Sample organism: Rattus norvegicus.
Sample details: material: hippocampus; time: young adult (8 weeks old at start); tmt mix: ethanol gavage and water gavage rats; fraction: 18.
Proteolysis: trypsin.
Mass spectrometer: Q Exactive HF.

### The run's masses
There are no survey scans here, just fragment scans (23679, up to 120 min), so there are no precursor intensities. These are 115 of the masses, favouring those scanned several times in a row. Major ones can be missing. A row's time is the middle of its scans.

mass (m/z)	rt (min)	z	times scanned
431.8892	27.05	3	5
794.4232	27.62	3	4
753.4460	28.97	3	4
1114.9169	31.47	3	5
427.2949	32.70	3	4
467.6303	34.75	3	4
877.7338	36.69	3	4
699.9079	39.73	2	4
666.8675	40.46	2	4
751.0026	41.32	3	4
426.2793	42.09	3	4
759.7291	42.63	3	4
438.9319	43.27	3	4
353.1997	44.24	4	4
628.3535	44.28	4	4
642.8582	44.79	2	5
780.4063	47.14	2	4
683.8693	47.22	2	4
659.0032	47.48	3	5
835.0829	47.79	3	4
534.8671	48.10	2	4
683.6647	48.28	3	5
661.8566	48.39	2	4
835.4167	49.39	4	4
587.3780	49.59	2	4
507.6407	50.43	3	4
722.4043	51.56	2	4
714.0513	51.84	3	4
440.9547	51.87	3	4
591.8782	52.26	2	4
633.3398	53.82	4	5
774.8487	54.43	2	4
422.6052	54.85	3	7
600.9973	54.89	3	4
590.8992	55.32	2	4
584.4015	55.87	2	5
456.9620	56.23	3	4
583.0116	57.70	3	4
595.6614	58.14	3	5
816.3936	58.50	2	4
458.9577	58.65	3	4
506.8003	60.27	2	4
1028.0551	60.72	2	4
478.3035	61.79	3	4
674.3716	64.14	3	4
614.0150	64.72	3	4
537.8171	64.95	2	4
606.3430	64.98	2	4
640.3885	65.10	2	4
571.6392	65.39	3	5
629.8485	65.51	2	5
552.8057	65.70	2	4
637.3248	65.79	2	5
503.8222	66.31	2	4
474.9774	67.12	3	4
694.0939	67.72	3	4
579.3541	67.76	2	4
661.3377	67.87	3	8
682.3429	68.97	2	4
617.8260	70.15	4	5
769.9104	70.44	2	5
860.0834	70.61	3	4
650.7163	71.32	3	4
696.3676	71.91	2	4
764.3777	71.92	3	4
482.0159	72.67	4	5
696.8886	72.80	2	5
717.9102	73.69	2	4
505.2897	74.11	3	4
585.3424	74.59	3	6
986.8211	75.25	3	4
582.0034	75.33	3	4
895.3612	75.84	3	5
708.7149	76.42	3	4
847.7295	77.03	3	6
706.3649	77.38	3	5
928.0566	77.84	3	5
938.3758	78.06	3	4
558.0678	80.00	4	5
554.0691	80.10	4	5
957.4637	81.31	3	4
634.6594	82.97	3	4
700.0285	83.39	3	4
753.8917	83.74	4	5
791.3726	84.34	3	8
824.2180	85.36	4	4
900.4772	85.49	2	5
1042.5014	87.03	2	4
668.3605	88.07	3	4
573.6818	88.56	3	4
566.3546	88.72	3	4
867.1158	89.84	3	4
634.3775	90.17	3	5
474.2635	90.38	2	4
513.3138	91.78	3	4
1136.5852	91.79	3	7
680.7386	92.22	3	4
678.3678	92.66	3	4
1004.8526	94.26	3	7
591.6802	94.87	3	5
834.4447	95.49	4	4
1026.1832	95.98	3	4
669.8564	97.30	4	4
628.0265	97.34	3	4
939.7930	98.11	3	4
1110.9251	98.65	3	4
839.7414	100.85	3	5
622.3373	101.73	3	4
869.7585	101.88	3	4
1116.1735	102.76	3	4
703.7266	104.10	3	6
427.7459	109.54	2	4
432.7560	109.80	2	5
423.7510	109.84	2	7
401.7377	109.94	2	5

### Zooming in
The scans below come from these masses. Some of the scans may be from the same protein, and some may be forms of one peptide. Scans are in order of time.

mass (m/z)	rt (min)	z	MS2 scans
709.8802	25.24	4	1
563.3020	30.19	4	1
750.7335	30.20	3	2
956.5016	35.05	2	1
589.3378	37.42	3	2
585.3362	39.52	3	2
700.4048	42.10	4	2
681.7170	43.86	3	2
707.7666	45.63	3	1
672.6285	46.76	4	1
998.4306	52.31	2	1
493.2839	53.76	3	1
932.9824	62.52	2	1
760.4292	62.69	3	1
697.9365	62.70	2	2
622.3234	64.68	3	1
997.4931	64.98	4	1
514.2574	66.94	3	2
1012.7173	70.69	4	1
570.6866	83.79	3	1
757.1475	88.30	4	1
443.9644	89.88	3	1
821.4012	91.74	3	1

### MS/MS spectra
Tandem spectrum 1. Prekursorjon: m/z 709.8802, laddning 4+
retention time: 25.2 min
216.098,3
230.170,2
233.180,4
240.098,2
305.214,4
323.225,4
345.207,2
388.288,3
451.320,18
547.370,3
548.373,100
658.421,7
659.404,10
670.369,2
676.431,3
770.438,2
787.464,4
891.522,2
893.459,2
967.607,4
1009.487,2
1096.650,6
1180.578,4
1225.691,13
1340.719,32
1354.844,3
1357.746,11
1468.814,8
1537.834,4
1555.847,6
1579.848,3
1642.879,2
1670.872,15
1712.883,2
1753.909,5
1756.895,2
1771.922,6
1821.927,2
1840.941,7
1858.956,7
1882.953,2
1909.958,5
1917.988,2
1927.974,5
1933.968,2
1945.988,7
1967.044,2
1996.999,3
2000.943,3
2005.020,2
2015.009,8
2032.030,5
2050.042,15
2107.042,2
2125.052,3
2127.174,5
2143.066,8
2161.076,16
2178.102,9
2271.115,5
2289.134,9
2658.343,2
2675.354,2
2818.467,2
Plausible peptides:
1. TEK[TMTpro]EEDK[TMTpro]SDTSSSQQPK[TMTpro] (secure)
Source protein: Protein piccolo (Pclo, Q9JKS6)
Fragment ions:
- 216.098: int. SQ
- 305.214: intact tag
- 451.320: y1
- 548.373: y2
- 658.421: y3-H2O
- 659.404: y3-NH3
- 676.431: y3
- 787.464: y4-NH3
- 891.522: y5
- 1468.814: b7
- 1537.834: b8-H2O
- 1555.847: b8
- 1642.879: a9
- 1670.872: b9
- 1753.909: b10-H2O
- 1771.922: b10
- 1840.941: b11-H2O
- 1858.956: b11
- 1917.988: a12
- 1927.974: b12-H2O
- 1945.988: b12
- 2015.009: b13-H2O
- 2143.066: b14-H2O
- 2161.076: b14
- 2271.115: b15-H2O
- 2289.134: b15

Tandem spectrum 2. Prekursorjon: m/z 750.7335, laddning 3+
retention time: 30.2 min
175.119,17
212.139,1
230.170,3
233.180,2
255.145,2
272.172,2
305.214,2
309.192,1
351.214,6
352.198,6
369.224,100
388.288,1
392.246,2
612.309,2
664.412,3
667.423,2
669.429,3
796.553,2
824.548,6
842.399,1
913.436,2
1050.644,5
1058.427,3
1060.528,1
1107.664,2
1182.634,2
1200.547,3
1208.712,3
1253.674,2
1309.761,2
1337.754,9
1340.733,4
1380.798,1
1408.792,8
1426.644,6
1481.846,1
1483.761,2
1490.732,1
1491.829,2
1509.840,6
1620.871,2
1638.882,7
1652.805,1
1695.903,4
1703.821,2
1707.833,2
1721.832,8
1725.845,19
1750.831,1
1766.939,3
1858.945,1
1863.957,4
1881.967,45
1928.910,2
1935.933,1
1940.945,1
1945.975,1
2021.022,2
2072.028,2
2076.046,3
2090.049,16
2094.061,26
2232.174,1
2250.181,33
Plausible peptides:
1. [TMTpro]-SK[TMTpro]PEGTEATEGADPPR (secure)
Source protein: Voltage-dependent N-type calcium channel subunit alpha-1B (Cacna1b, Q02294)
Fragment ions:
- 175.119: y1
- 255.145: y2-NH3
- 272.172: y2
- 305.214: intact tag
- 351.214: y3-H2O
- 352.198: y3-NH3
- 369.224: y3
- 392.246: b1
- 612.309: y6
- 796.553: a2
- 824.548: b2
- 842.399: y8
- 913.436: y9
- 1050.644: b4
- 1107.664: b5
- 1200.547: y12
- 1208.712: b6
- 1309.761: a7
- 1337.754: b7
- 1380.798: a8
- 1408.792: b8
- 1426.644: y14
- 1481.846: a9
- 1491.829: b9-H2O
- 1509.840: b9
- 1620.871: b10-H2O
- 1638.882: b10
- 1695.903: b11
- 1766.939: b12
- 1858.945: y15
- 1863.957: b13-H2O
- 1881.967: b13
- 2250.181: prec

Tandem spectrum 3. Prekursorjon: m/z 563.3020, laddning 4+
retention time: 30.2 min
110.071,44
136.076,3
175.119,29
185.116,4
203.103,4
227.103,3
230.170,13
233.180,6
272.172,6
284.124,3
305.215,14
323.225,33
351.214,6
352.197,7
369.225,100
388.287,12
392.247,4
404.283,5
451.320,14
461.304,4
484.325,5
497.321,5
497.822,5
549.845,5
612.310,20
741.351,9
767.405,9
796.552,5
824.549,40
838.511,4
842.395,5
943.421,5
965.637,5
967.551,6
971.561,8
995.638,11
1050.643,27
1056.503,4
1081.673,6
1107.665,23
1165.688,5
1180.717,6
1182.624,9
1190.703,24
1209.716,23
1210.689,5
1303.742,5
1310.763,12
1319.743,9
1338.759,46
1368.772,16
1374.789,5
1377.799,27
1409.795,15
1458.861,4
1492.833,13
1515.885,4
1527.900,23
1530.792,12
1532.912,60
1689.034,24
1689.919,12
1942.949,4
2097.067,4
The same neutral mass as scan 2, in a different charge state and at about the same time. The peaks in common include scan 2's b2, b4, b5, y1, y2, y3, y6 and y8.
Plausible peptides:
1. [TMTpro]-SK[TMTpro]PEGTEATEGADPPR (secure)
Source protein: Voltage-dependent N-type calcium channel subunit alpha-1B (Cacna1b, Q02294)
Fragment ions:
- 175.119: y1
- 185.116: y3++
- 272.172: y2
- 284.124: int. PEG
- 305.215: intact tag
- 351.214: y3-H2O
- 352.197: y3-NH3
- 369.225: y3
- 392.247: b1
- 461.304: b3++
- 612.310: y6
- 741.351: y7
- 796.552: a2
- 824.549: b2
- 842.395: y8
- 1050.643: b4
- 1107.665: b5
- 1190.703: b6-H2O
- 1319.743: b7-H2O

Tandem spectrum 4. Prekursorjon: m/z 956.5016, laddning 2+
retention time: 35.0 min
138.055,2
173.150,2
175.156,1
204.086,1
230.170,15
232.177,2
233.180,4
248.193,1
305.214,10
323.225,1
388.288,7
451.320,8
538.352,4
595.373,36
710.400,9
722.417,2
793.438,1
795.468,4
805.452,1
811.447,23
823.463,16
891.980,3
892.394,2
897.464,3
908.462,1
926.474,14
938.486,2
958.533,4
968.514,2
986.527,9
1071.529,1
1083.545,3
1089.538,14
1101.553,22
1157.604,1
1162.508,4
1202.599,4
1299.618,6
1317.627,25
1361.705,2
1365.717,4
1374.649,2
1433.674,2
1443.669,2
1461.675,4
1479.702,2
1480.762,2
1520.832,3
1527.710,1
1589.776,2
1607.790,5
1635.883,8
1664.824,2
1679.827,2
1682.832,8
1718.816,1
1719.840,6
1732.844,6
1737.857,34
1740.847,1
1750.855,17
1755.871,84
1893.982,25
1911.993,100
Plausible peptides:
1. EFNK[TMTpro]YDTDGSK[TMTpro] (secure)
Source protein: Actin-related protein 3 (Actr3, Q4V7C7)
Fragment ions:
- 305.214: intact tag
- 451.320: y1
- 538.352: y2
- 595.373: y3
- 710.400: y4
- 793.438: y5-H2O
- 795.468: a4
- 805.452: b4-H2O
- 811.447: y5
- 823.463: b4
- 891.980: y10++
- 908.462: y6-H2O
- 926.474: y6
- 958.533: a5
- 968.514: b5-H2O
- 986.527: b5
- 1071.529: y7-H2O
- 1083.545: b6-H2O
- 1089.538: y7
- 1101.553: b6
- 1202.599: b7
- 1299.618: b8-H2O
- 1317.627: b8
- 1374.649: b9
- 1443.669: b10-H2O
- 1461.675: b10
- 1635.883: y9
- 1911.993: prec

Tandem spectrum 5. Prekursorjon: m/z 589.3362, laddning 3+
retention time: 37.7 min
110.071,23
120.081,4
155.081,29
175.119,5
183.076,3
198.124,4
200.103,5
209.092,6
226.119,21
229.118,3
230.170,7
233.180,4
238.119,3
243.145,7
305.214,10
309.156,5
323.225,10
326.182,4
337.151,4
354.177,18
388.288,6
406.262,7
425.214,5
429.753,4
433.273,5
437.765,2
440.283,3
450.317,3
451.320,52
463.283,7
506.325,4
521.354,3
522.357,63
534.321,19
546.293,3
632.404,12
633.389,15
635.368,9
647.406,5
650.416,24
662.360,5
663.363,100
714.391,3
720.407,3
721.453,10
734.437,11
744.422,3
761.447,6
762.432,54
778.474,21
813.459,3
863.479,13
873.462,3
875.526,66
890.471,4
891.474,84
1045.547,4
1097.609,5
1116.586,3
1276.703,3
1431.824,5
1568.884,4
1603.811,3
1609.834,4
Plausible peptides:
1. [TMTpro]-TGAEVEPGAQAK[TMTpro] (secure)
Source protein: G-protein coupled receptor-associated sorting protein 1 (Gprasp1, Q920R4)
Fragment ions:
- 155.081: int. PG
- 200.103: int. AQ
- 226.119: int. PGA
- 229.118: int. EV
- 305.214: intact tag
- 354.177: int. PGAQ
- 406.262: b1
- 425.214: int. PGAQA
- 429.753: y6-NH3++
- 451.320: y1
- 463.283: b2
- 506.325: a3
- 522.357: y2
- 534.321: b3
- 632.404: y3-H2O
- 633.389: y3-NH3
- 635.368: a4
- 650.416: y3
- 663.363: b4
- 721.453: y4
- 734.437: a5
- 744.422: b5-H2O
- 761.447: y5-NH3
- 762.432: b5
- 778.474: y5
- 863.479: a6
- 873.462: b6-H2O
- 875.526: y6
- 891.474: b6
- 1045.547: b8
- 1116.586: b9

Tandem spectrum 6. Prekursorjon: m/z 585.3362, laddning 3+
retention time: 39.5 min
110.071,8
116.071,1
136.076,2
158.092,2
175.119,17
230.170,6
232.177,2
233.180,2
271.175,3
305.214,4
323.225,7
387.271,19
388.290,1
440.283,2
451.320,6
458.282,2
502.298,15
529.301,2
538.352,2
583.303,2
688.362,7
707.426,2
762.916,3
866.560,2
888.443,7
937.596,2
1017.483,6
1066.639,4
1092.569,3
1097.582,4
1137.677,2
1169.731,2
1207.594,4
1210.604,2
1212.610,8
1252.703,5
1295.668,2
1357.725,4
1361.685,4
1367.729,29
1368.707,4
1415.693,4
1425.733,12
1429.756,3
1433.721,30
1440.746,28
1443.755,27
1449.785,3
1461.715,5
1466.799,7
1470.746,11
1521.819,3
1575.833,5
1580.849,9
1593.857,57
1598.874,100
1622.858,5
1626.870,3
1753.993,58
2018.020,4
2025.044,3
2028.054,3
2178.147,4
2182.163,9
Plausible peptides:
1. [TMTpro]-K[TMTpro]EAEADDVLR (secure)
Source protein: Voltage-dependent N-type calcium channel subunit alpha-1B (Cacna1b, Q02294)
Fragment ions:
- 158.092: y1-NH3
- 175.119: y1
- 271.175: y2-NH3
- 305.214: intact tag
- 387.271: y3
- 502.298: y4
- 688.362: y6
- 866.560: b2
- 888.443: y8
- 937.596: b3
- 1017.483: y9
- 1066.639: b4
- 1137.677: b5
- 1252.703: b6
- 1367.729: b7
- 1466.799: b8
- 1753.993: prec

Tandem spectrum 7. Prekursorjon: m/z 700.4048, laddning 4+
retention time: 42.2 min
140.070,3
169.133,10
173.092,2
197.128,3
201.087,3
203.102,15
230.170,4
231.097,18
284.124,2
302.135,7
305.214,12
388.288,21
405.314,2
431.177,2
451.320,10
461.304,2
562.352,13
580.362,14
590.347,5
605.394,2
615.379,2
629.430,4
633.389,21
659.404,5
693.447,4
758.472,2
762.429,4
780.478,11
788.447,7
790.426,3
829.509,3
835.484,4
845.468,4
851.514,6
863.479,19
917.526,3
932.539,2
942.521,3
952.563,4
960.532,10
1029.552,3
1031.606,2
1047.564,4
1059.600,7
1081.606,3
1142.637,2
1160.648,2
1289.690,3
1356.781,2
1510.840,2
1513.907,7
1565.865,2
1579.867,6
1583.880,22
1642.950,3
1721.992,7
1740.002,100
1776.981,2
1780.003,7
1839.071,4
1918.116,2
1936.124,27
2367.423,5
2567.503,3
Plausible peptides:
1. TEAEK[TMTpro]PVPEK[TMTpro]ETASIEK[TMTpro] (secure)
Source protein: Protein piccolo (Pclo, Q9JKS6)
Fragment ions:
- 169.133: int. PV-CO
- 173.092: int. TA
- 197.128: int. PV
- 201.087: int. EA
- 203.102: a2
- 231.097: b2
- 284.124: b3-H2O
- 302.135: b3
- 305.214: intact tag
- 431.177: b4
- 451.320: y1
- 562.352: y2-H2O
- 580.362: y2
- 615.379: int. AEK[TMTpro]-H2O
- 629.430: int. K[TMTpro]PV
- 633.389: int. AEK[TMTpro]
- 659.404: int. EK[TMTpro]P
- 693.447: y3
- 758.472: int. EK[TMTpro]PV
- 762.429: int. EAEK[TMTpro]
- 780.478: y4
- 788.447: int. PEK[TMTpro]E
- 835.484: a5
- 845.468: b5-H2O
- 851.514: y5
- 863.479: b5
- 932.539: a6
- 942.521: b6-H2O
- 952.563: y6
- 960.532: b6
- 1031.606: a7
- 1059.600: b7
- 1081.606: y7
- 1513.907: y8
- 1642.950: y9
- 1721.992: y10-H2O
- 1740.002: y10
- 1839.071: y11
- 1918.116: y12-H2O
- 1936.124: y12

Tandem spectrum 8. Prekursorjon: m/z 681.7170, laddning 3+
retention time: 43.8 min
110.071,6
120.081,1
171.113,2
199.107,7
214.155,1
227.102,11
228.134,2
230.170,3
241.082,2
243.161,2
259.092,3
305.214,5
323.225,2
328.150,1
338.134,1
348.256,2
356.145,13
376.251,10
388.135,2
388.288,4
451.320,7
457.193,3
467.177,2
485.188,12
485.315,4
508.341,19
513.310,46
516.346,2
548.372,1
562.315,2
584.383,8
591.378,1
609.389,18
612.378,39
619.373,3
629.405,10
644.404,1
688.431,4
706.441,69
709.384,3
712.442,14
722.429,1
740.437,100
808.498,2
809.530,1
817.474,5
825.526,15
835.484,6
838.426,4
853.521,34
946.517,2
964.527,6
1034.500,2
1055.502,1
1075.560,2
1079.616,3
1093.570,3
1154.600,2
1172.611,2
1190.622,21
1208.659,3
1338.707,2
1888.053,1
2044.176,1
Plausible peptides:
1. [TMTpro]-AHVQIPEEEPTGK[TMTpro] (secure)
Source protein: Protein piccolo (Pclo, Q9JKS6)
Fragment ions:
- 110.071: imm H
- 171.113: int. PT-CO
- 199.107: int. PT
- 227.102: int. PE
- 228.134: int. VQ
- 241.082: int. EE-H2O
- 259.092: int. EE
- 305.214: intact tag
- 328.150: int. EPT
- 338.134: int. PEE-H2O
- 348.256: a1
- 356.145: int. PEE
- 376.251: b1
- 388.135: int. EEE
- 451.320: y1
- 457.193: int. EEPT
- 485.188: int. PEEE
- 485.315: a2
- 508.341: y2
- 513.310: b2
- 584.383: a3
- 591.378: y3-H2O
- 609.389: y3
- 612.378: b3
- 688.431: y4-H2O
- 706.441: y4
- 712.442: a4
- 722.429: b4-H2O
- 740.437: b4
- 817.474: y5-H2O
- 825.526: a5
- 835.484: y5
- 853.521: b5
- 946.517: y6-H2O
- 964.527: y6
- 1075.560: y7-H2O
- 1079.616: b7
- 1093.570: y7
- 1172.611: y8-H2O
- 1190.622: y8
- 1208.659: b8

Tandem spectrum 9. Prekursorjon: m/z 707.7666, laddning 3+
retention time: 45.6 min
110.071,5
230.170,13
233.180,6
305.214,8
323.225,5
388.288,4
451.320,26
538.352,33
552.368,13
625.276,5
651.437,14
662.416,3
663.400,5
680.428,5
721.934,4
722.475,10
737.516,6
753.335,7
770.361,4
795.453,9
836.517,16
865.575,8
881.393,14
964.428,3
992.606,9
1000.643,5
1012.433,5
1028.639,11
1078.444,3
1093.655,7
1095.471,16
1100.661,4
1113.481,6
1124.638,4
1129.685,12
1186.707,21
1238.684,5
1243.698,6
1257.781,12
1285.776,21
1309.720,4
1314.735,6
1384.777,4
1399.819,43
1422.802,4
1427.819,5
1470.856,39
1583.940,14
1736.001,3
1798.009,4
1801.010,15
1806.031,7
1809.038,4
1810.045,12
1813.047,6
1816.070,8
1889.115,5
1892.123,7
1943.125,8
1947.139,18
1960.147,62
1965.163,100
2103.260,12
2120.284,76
Plausible peptides:
1. [TMTpro]-K[TMTpro]QYTGVNAISK[TMTpro] (secure)
Source protein: Actin-related protein 3 (Actr3, Q4V7C7)
Fragment ions:
- 305.214: intact tag
- 451.320: y1
- 538.352: y2
- 651.437: y3
- 722.475: y4
- 737.516: b1
- 836.517: y5
- 865.575: b2
- 992.606: y7
- 1000.643: a3
- 1028.639: b3
- 1093.655: y8
- 1129.685: b4
- 1186.707: b5
- 1257.781: a6
- 1285.776: b6
- 1384.777: y10
- 1399.819: b7
- 1470.856: b8
- 1583.940: b9

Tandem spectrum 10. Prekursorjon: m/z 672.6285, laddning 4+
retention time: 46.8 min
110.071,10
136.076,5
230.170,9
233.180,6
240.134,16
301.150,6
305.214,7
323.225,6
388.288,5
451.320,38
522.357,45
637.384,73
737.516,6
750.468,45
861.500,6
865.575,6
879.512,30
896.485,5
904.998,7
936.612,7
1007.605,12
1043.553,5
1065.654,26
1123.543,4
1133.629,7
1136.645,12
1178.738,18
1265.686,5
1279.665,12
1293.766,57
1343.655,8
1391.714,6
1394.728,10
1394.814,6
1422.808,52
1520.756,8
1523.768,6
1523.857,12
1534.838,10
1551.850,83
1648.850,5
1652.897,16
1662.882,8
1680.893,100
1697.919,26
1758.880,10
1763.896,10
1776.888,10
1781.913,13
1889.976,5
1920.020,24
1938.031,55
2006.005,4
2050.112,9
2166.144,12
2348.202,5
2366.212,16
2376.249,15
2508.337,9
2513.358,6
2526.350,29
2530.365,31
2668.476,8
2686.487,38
Plausible peptides:
1. K[TMTpro]QAELDEEEK[TMTpro]EIDAK[TMTpro] (uncertain)
2. [TMTpro]-KQAELDEEEK[TMTpro]EIDAK[TMTpro] (uncertain)
These differ only in where the modification sits.
Source protein: Protein piccolo (Pclo, Q9JKS6) (or a close relative)
Fragment ions, assuming the first:
- 305.214: intact tag
- 451.320: y1
- 522.357: y2
- 637.384: y3
- 750.468: y4
- 861.500: y5-H2O
- 879.512: y5
- 896.485: b10-NH3++
- 904.998: b10++
- 1920.020: b11-H2O
- 1938.031: b11
- 2166.144: b13

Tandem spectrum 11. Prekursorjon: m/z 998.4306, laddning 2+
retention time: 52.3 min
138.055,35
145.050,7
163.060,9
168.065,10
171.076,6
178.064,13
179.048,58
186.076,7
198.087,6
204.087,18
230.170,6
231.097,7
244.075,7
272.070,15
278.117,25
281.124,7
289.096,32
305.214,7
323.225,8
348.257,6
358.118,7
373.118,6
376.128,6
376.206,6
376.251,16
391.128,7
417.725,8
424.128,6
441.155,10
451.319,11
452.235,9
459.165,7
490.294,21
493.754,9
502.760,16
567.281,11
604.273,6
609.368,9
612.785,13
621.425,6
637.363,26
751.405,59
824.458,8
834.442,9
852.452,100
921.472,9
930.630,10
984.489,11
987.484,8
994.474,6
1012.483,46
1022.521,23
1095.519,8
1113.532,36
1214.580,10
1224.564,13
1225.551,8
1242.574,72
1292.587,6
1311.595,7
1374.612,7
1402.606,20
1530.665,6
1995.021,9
Plausible peptides:
1. [TMTpro]-ANFNTC[Carbamidomethyl]TEC[Carbamidomethyl]QSTVC[Carbamidomethyl] (secure)
Source protein: Protein piccolo (Pclo, Q9JKS6)
Fragment ions:
- 179.048: y1
- 231.097: int. TE
- 278.117: y2
- 289.096: int. C[Carbamidomethyl]Q
- 305.214: intact tag
- 348.257: a1
- 358.118: int. NTC[Carbamidomethyl]-H2O
- 373.118: int. C[Carbamidomethyl]TE-H2O
- 376.128: int. NTC[Carbamidomethyl]
- 376.251: b1
- 391.128: int. C[Carbamidomethyl]TE
- 490.294: b2
- 609.368: a3
- 637.363: b3
- 751.405: b4
- 824.458: a5
- 834.442: b5-H2O
- 852.452: b5
- 984.489: a6
- 994.474: b6-H2O
- 1012.483: b6
- 1095.519: b7-H2O
- 1113.532: b7
- 1214.580: a8
- 1224.564: b8-H2O
- 1225.551: b8-NH3
- 1242.574: b8
- 1374.612: a9
- 1402.606: b9
- 1530.665: b10

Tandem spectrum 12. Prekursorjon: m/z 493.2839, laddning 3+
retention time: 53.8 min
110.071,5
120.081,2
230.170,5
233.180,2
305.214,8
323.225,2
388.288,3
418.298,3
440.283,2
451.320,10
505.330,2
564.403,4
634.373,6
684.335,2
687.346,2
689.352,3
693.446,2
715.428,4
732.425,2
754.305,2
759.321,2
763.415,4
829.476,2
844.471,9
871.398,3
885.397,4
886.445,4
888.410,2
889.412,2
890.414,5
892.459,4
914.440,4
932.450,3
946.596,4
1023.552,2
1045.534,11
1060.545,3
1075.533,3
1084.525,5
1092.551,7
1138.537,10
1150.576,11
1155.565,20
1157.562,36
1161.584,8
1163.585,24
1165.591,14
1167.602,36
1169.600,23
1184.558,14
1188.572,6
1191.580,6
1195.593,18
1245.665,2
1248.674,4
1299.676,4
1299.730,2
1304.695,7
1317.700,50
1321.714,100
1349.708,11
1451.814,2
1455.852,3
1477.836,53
Plausible peptides:
1. [TMTpro]-ISEEEIK[TMTpro] + a sodium ion in place of a proton (+21.982 Da) (site open) (outside chance)
2. [TMTpro]-LSEEELK[TMTpro] + a sodium ion in place of a proton (+21.982 Da) (site open) (outside chance)
The I/L forms fit the peaks equally well.
Source protein: Protein piccolo (Pclo, Q9JKS6) (or a close relative), if the peptide is right
Fragment ions, assuming the first:
- 305.214: intact tag
- 418.298: b1
- 451.320: y1
- 505.330: b2
- 564.403: y2
- 634.373: b3
- 715.428: y3
- 763.415: b4
- 844.471: y4
- 886.445: a5
- 914.440: b5
- 1060.545: y6
- 1477.836: prec

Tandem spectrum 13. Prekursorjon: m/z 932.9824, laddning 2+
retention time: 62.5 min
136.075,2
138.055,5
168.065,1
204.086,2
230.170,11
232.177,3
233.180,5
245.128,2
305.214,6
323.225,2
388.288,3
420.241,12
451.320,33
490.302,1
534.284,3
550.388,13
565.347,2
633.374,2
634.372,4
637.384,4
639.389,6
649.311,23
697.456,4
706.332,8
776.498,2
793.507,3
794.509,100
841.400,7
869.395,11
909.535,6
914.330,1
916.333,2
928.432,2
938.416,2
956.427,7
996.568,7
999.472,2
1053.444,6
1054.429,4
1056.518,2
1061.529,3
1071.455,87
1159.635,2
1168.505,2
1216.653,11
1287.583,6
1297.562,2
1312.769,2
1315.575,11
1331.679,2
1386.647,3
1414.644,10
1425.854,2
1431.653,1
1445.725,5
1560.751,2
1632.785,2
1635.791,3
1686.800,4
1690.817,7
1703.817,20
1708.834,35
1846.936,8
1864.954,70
Plausible peptides:
1. [TMTpro]-DNN[Deamidated]GYSDPFVK[TMTpro] (secure)
Source protein: Protein piccolo (Pclo, Q9JKS6)
Fragment ions:
- 136.075: imm Y
- 245.128: int. PF
- 305.214: intact tag
- 420.241: b1
- 451.320: y1
- 534.284: b2
- 550.388: y2
- 649.311: b3
- 697.456: y3
- 706.332: b4
- 776.498: y4-H2O
- 794.509: y4
- 841.400: a5
- 869.395: b5
- 909.535: y5
- 928.432: a6
- 938.416: b6-H2O
- 956.427: b6
- 996.568: y6
- 1053.444: b7-H2O
- 1054.429: b7-NH3
- 1071.455: b7
- 1159.635: y7
- 1168.505: b8
- 1216.653: y8
- 1287.583: a9
- 1297.562: b9-H2O
- 1315.575: b9
- 1331.679: y9
- 1386.647: a10
- 1414.644: b10
- 1445.725: y10
- 1864.954: prec

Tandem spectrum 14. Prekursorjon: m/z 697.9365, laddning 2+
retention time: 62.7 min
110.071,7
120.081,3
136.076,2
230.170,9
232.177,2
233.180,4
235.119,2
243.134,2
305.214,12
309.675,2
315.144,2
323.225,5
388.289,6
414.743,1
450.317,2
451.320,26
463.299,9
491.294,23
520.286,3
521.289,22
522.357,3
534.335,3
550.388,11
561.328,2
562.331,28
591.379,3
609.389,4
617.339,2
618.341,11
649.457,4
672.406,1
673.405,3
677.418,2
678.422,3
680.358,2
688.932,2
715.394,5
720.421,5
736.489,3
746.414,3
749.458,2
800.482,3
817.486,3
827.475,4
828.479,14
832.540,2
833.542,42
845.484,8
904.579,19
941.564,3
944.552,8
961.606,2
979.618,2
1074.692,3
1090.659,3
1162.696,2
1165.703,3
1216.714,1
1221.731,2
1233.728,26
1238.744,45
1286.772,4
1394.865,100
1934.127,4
Plausible peptides:
1. [TMTpro]-WAPSVVK[TMTpro] (secure)
Source protein: SWI/SNF-related matrix-associated actin-dependent regulator of chromatin subfamily A member 4 (Smarca4, Q8K1P7)
Fragment ions:
- 305.214: intact tag
- 451.320: y1
- 463.299: a1
- 491.294: b1
- 534.335: a2
- 550.388: y2
- 562.331: b2
- 649.457: y3
- 688.932: prec-H2O++
- 736.489: y4
- 746.414: b4
- 817.486: a5
- 827.475: b5-H2O
- 833.542: y5
- 845.484: b5
- 904.579: y6
- 944.552: b6
- 1394.865: prec

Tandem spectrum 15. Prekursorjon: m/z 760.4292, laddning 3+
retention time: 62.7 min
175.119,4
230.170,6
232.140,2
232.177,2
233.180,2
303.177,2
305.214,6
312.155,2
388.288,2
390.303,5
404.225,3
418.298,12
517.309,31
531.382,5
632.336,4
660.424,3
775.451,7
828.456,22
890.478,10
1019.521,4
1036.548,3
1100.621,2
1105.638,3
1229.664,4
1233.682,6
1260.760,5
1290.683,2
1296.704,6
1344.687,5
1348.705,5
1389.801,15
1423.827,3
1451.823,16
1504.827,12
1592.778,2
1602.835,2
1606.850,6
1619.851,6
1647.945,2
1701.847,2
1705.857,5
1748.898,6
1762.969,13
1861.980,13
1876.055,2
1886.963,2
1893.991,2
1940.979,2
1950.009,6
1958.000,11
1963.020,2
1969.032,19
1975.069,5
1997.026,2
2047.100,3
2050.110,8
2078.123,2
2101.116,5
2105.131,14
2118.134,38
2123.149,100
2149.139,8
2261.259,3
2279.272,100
Plausible peptides:
1. [TMTpro]-IIEDDEK[TMTpro]PVDLTAGR (secure)
Source protein: Protein piccolo (Pclo, Q9JKS6)
Fragment ions:
- 175.119: y1
- 232.140: y2
- 303.177: y3
- 305.214: intact tag
- 312.155: int. PVD
- 390.303: a1
- 404.225: y4
- 418.298: b1
- 517.309: y5
- 531.382: b2
- 632.336: y6
- 660.424: b3
- 775.451: b4
- 828.456: y8
- 890.478: b5
- 1019.521: b6
- 1260.760: y9
- 1389.801: y10
- 1423.827: a7
- 1451.823: b7
- 1504.827: y11
- 1602.835: y12-NH3
- 1619.851: y12
- 1647.945: b9
- 1748.898: y13
- 1762.969: b10
- 1861.980: y14
- 1876.055: b11
- 2279.272: prec

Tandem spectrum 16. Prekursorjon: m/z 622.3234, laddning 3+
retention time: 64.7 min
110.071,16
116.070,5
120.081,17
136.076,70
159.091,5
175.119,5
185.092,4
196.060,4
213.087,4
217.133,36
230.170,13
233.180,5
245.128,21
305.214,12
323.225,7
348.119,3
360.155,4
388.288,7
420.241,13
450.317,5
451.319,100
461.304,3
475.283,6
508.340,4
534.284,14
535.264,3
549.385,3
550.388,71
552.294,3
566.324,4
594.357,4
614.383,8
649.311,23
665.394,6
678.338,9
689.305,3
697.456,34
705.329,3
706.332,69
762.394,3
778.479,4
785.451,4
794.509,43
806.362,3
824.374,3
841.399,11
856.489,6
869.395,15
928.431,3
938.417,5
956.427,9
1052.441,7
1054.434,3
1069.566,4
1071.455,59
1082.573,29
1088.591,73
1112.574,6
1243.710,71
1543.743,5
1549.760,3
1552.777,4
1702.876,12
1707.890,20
Same neutral mass as scan 13, in a different charge state, but 2 min later. Recurring here: scan 13's b4, b5, b6, b7, y1, y2, y3 and y4.
Plausible peptides:
1. [TMTpro]-DNN[Deamidated]GYSDPFVK[TMTpro] (probable)
Source protein: Protein piccolo (Pclo, Q9JKS6)
Fragment ions:
- 120.081: imm F
- 136.076: imm Y
- 185.092: int. DP-CO
- 213.087: int. DP
- 217.133: int. PF-CO
- 245.128: int. PF
- 305.214: intact tag
- 360.155: int. DPF
- 420.241: b1
- 451.319: y1
- 534.284: b2
- 550.388: y2
- 649.311: b3
- 678.338: a4
- 689.305: b4-NH3
- 697.456: y3
- 706.332: b4
- 794.509: y4
- 841.399: a5
- 869.395: b5
- 928.431: a6
- 938.417: b6-H2O
- 956.427: b6
- 1054.434: b7-NH3
- 1071.455: b7

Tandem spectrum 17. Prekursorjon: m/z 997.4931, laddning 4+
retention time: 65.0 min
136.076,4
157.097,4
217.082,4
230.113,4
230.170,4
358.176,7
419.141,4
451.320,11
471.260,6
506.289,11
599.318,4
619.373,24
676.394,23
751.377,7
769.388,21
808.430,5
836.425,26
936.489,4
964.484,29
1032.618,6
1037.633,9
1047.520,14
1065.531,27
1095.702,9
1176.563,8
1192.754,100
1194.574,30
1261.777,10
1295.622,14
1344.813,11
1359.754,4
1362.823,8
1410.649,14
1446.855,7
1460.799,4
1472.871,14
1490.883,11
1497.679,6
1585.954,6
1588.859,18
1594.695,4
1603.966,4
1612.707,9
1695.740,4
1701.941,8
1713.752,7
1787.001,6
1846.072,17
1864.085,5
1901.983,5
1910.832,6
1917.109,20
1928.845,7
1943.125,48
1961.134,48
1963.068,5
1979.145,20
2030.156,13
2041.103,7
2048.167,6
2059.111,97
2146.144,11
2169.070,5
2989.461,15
Plausible peptides:
1. [TMTpro]-GGSLGC[Carbamidomethyl]QTETDSDTQSPPYLGATS[Phospho]PPK[TMTpro]DK[TMTpro] (secure)
Source protein: Protein piccolo (Pclo, Q9JKS6)
Fragment ions:
- 136.076: imm Y
- 217.082: int. TD
- 230.113: int. QT
- 358.176: int. PPY
- 419.141: int. TDSD
- 451.320: y1
- 471.260: int. PPYL
- 506.289: b3
- 599.318: int. PPYLGA
- 619.373: b4
- 676.394: b5
- 808.430: a6
- 836.425: b6
- 936.489: a7
- 964.484: b7
- 1047.520: b8-H2O
- 1065.531: b8
- 1095.702: y4
- 1176.563: b9-H2O
- 1192.754: y5
- 1194.574: b9
- 1261.777: y6-H3PO4
- 1295.622: b10
- 1359.754: y6
- 1362.823: y7-H3PO4
- 1410.649: b11
- 1460.799: y7
- 1490.883: y9-H3PO4
- 1497.679: b12
- 1588.859: y9
- 1594.695: b13-H2O
- 1603.966: y10-H3PO4
- 1612.707: b13
- 1695.740: b14-H2O
- 1701.941: y10
- 1713.752: b14
- 1864.085: y12-H3PO4
- 1910.832: b16-H2O
- 1928.845: b16
- 1961.134: y13-H3PO4
- 2041.103: y13-H2O
- 2048.167: y14-H3PO4
- 2059.111: y13
- 2146.144: y14

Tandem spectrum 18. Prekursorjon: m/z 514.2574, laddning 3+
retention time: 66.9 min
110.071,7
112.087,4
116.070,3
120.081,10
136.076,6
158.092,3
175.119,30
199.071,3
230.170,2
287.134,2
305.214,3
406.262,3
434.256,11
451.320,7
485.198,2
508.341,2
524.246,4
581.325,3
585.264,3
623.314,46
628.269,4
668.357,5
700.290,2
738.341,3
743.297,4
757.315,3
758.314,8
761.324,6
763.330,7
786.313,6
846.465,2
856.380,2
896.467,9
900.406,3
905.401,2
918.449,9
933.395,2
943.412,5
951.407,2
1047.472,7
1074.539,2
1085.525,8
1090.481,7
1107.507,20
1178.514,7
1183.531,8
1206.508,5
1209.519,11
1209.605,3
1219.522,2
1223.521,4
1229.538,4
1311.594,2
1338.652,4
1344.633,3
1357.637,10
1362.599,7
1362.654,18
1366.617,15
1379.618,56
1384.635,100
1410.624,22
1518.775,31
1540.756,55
Plausible peptides:
1. [TMTpro]-EFSIDVGYER with a sodium ion in place of a proton (+21.982 Da); the site is not settled (probable)
Source protein: Actin-related protein 3 (Actr3, Q4V7C7)
Fragment ions:
- 112.087: imm R-NH3
- 120.081: imm F
- 136.076: imm Y
- 158.092: y1-NH3
- 175.119: y1
- 287.134: y2-NH3
- 305.214: intact tag
- 406.262: a1
- 434.256: b1
- 485.198: int. FSID[Cation:Na]
- 524.246: y4
- 581.325: b2
- 623.314: y5
- 668.357: b3
- 743.297: y6-NH3
- 856.380: y7-NH3
- 918.449: b5
- 943.412: y8-NH3
- 1074.539: b7
- 1090.481: y9-NH3
- 1107.507: y9
- 1540.756: prec

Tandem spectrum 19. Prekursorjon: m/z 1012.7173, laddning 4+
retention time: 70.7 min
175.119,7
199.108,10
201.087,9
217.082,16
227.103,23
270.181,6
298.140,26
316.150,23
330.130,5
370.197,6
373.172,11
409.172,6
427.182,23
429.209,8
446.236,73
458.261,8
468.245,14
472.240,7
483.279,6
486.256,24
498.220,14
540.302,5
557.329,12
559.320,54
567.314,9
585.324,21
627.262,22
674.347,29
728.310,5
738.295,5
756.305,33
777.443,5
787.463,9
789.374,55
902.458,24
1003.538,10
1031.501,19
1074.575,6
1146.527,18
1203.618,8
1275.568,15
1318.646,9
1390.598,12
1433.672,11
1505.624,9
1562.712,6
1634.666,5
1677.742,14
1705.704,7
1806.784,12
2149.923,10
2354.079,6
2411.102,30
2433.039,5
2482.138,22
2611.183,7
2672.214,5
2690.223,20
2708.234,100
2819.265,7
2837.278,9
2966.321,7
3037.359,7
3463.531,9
Plausible peptides:
1. TDVLGVPEAEAEEPEAGK[TMTpro]SEAEDDEDEIDDLPSSR (secure)
Source protein: Kinase suppressor of ras 1 (Ksr1, A0A8I6AAT0)
Fragment ions:
- 175.119: y1
- 199.108: int. PE-CO
- 201.087: int. EA
- 217.082: b2
- 227.103: int. PE
- 270.181: int. VLG
- 298.140: b3-H2O
- 316.150: b3
- 330.130: int. EAE
- 427.182: int. PEAE
- 429.209: y4-NH3
- 446.236: y4
- 458.261: a5
- 468.245: b5-H2O
- 486.256: b5
- 498.220: int. PEAEA
- 557.329: a6
- 559.320: y5
- 567.314: b6-H2O
- 585.324: b6
- 627.262: int. PEAEAE
- 674.347: y6
- 787.463: int. PEAGK[TMTpro]
- 789.374: y7
- 902.458: y8
- 1031.501: y9
- 1146.527: y10
- 1275.568: y11
- 1390.598: y12
- 1505.624: y13
- 1634.666: y14
- 1705.704: y15
- 2354.079: y18
- 2411.102: y19
- 2482.138: y20
- 2611.183: y21
- 2690.223: y22-H2O
- 2708.234: y22
- 2819.265: y23-H2O
- 2837.278: y23
- 2966.321: y24
- 3037.359: y25
- 3463.531: y29

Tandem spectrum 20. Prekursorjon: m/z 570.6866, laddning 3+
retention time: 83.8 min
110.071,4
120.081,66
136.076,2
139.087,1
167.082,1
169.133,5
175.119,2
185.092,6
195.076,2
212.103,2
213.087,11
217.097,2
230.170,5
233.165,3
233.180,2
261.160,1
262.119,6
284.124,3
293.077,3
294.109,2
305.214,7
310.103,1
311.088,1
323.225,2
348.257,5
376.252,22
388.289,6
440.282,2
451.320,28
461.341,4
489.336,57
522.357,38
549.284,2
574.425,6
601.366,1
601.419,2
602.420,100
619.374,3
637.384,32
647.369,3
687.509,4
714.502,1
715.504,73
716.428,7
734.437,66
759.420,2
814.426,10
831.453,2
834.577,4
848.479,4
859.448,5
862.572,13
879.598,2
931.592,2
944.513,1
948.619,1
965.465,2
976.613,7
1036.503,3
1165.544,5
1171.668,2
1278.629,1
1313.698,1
Plausible peptides:
1. [TMTpro]-AIILFNPDAK[TMTpro] (secure)
Source protein: Retinoic acid receptor RXR-beta (Rxrb, P49743)
Fragment ions:
- 120.081: imm F
- 185.092: int. PD-CO
- 212.103: int. NP
- 213.087: int. PD
- 233.165: int. LF-CO
- 261.160: int. LF
- 262.119: int. FN
- 284.124: int. PDA
- 305.214: intact tag
- 348.257: a1
- 376.252: b1
- 451.320: y1
- 461.341: a2
- 489.336: b2
- 522.357: y2
- 574.425: a3
- 602.420: b3
- 619.374: y3-H2O
- 637.384: y3
- 687.509: a4
- 715.504: b4
- 716.428: y4-H2O
- 734.437: y4
- 831.453: y5-NH3
- 834.577: a5
- 848.479: y5
- 862.572: b5
- 948.619: a6
- 976.613: b6
- 1171.668: b8-NH3

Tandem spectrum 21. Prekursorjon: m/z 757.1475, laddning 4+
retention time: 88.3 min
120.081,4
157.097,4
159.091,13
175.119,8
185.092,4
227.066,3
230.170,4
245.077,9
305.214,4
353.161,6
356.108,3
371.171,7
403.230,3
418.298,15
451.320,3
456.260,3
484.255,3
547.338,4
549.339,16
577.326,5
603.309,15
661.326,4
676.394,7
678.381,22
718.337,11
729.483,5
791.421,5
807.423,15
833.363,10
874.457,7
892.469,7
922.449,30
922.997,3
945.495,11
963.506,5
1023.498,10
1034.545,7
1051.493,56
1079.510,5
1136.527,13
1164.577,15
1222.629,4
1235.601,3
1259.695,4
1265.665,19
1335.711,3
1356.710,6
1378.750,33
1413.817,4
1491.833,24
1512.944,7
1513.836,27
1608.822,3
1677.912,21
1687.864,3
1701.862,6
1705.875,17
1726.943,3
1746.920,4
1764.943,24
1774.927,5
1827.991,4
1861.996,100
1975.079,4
Plausible peptides:
1. [TMTpro]-LMEEDELPSWIIK[TMTpro]DDAEVER (secure)
Source protein: SWI/SNF-related matrix-associated actin-dependent regulator of chromatin subfamily A member 4 (Smarca4, Q8K1P7)
Fragment ions:
- 157.097: int. PS-CO
- 159.091: imm W
- 175.119: y1
- 185.092: int. PS
- 227.066: int. ED-H2O
- 245.077: int. ED
- 305.214: intact tag
- 353.161: int. PSW-H2O
- 371.171: int. PSW
- 403.230: y3
- 418.298: b1
- 484.255: int. LPSW
- 549.339: b2
- 603.309: y5
- 678.381: b3
- 718.337: y6
- 807.423: b4
- 833.363: y7
- 874.457: y12-NH3++
- 922.449: b5
- 922.997: y13-NH3++
- 1023.498: a6
- 1051.493: b6
- 1164.577: b7
- 1265.665: y8
- 1378.750: y9
- 1491.833: y10
- 1677.912: y11
- 1746.920: y12-H2O
- 1764.943: y12
- 1861.996: y13
- 1975.079: y14

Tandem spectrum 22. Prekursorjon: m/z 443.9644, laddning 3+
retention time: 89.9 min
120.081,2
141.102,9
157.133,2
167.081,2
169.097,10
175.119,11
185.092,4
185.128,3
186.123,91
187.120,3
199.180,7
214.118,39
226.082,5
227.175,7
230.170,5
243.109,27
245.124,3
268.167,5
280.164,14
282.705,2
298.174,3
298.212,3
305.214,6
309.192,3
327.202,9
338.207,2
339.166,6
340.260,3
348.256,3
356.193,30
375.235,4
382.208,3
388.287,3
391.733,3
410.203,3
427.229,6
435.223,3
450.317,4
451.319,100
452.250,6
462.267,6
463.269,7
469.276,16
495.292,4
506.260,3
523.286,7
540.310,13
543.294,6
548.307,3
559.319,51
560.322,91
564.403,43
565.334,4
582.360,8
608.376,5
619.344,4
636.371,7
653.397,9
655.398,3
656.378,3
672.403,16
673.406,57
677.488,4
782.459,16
Plausible peptides:
1. NQLLLALLK[TMTpro] (secure)
Source protein: Phosphatidylinositol 3,4,5-trisphosphate-dependent Rac exchanger 1 protein (Prex1, A0A8I6GLR6)
Fragment ions:
- 226.082: b2-NH3
- 243.109: b2
- 282.705: y2++
- 298.212: int. LLA
- 305.214: intact tag
- 339.166: b3-NH3
- 340.260: int. LLL
- 356.193: b3
- 451.319: y1
- 452.250: b4-NH3
- 469.276: b4
- 564.403: y2
- 565.334: b5-NH3
- 582.360: b5
- 636.371: b6-NH3
- 653.397: b6
- 677.488: y3

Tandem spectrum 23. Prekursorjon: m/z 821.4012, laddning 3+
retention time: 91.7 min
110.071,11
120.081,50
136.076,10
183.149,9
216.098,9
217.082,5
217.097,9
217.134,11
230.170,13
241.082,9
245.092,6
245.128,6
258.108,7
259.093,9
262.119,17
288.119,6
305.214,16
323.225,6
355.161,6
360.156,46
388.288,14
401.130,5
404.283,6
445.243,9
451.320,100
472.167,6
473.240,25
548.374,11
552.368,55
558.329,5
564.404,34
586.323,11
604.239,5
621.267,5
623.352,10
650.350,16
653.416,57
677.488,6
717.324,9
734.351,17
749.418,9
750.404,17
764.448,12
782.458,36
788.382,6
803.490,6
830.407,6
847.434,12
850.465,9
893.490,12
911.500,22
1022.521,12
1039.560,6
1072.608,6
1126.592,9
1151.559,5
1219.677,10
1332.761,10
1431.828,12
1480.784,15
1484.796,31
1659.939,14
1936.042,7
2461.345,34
Plausible peptides:
1. FNPFDLISDSEASQEETTK[TMTpro] (secure)
Source protein: Protein piccolo (Pclo, Q9JKS6)
Fragment ions:
- 120.081: imm F
- 216.098: int. SQ
- 217.082: int. SE
- 217.134: int. PF-CO
- 241.082: int. EE-H2O
- 245.092: b2-NH3
- 245.128: int. PF
- 258.108: int. QE
- 259.093: int. EE
- 262.119: b2
- 288.119: int. SEA
- 305.214: intact tag
- 360.156: int. PFD
- 451.320: y1
- 473.240: int. PFDL
- 552.368: y2
- 586.323: int. PFDLI
- 604.239: b5-NH3
- 621.267: b5
- 653.416: y3
- 717.324: b6-NH3
- 734.351: b6
- 764.448: y4-H2O
- 782.458: y4
- 830.407: b7-NH3
- 847.434: b7
- 893.490: y5-H2O
- 911.500: y5
- 1039.560: y6
- 1126.592: y7

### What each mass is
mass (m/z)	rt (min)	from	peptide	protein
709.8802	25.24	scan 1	TEK[TMTpro]EEDK[TMTpro]SDTSSSQQPK[TMTpro]	Pclo
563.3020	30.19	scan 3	[TMTpro]-SK[TMTpro]PEGTEATEGADPPR	Cacna1b
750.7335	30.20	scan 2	[TMTpro]-SK[TMTpro]PEGTEATEGADPPR	Cacna1b
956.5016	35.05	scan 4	EFNK[TMTpro]YDTDGSK[TMTpro]	Actr3
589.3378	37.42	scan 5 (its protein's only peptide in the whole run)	[TMTpro]-TGAEVEPGAQAK[TMTpro]	Gprasp1 (rests on one peptide)
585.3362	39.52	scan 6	[TMTpro]-K[TMTpro]EAEADDVLR	Cacna1b
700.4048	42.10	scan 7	TEAEK[TMTpro]PVPEK[TMTpro]ETASIEK[TMTpro]	Pclo
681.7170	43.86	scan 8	[TMTpro]-AHVQIPEEEPTGK[TMTpro]	Pclo
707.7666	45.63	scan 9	[TMTpro]-K[TMTpro]QYTGVNAISK[TMTpro]	Actr3
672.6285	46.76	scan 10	K[TMTpro]QAELDEEEK[TMTpro]EIDAK[TMTpro] (site uncertain)	Pclo (or a close relative)
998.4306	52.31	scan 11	[TMTpro]-ANFNTC[Carbamidomethyl]TEC[Carbamidomethyl]QSTVC[Carbamidomethyl]	Pclo
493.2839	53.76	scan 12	[TMTpro]-ISEEEIK[TMTpro] with a sodium ion in place of a proton (+21.982 Da) (unlocalised) (only a guess)	Pclo (or a close relative), if the peptide is right
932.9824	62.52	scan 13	[TMTpro]-DNN[Deamidated]GYSDPFVK[TMTpro]	Pclo
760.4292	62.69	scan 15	[TMTpro]-IIEDDEK[TMTpro]PVDLTAGR	Pclo
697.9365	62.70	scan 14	[TMTpro]-WAPSVVK[TMTpro]	Smarca4
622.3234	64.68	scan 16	[TMTpro]-DNN[Deamidated]GYSDPFVK[TMTpro]	Pclo
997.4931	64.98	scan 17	[TMTpro]-GGSLGC[Carbamidomethyl]QTETDSDTQSPPYLGATS[Phospho]PPK[TMTpro]DK[TMTpro]	Pclo
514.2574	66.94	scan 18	[TMTpro]-EFSIDVGYER and a sodium ion in place of a proton (+21.982 Da), position not fixed by the fragments	Actr3
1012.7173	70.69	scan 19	TDVLGVPEAEAEEPEAGK[TMTpro]SEAEDDEDEIDDLPSSR	Ksr1
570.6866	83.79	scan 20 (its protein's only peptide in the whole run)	[TMTpro]-AIILFNPDAK[TMTpro]	Rxrb (rests on one peptide)
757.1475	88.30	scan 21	[TMTpro]-LMEEDELPSWIIK[TMTpro]DDAEVER	Smarca4
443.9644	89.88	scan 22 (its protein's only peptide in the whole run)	NQLLLALLK[TMTpro]	Prex1 (rests on one peptide)
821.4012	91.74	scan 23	FNPFDLISDSEASQEETTK[TMTpro]	Pclo

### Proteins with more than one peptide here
- Scans 1, 7, 8, 10, 11, 13, 15, 16, 17 and 23: 9 peptides of Protein piccolo (Pclo, Q9JKS6). These scans cover residues 169-187, 539-552, 1116-1132, 1217-1229, 1287-1303, 2867-2881, 3507-3535, 3729-3743 and 4668-4678 of its 5085 residues. 1 of the peptides could also come from a close relative. Scan 12 may belong here too.
- Scans 2, 3 and 6: 2 peptides of Voltage-dependent N-type calcium channel subunit alpha-1B (Cacna1b, Q02294). These scans cover residues 835-850 and 1107-1116 of its 2336 residues.
- Scans 4, 9 and 18: 3 peptides of Actin-related protein 3 (Actr3, Q4V7C7). These scans cover residues 241-251, 254-264 and 266-275 of its 418 residues.
- Scans 14 and 21: 2 peptides of SWI/SNF-related matrix-associated actin-dependent regulator of chromatin subfamily A member 4 (Smarca4, Q8K1P7). These scans cover residues 825-831 and 1304-1323 of its 1613 residues.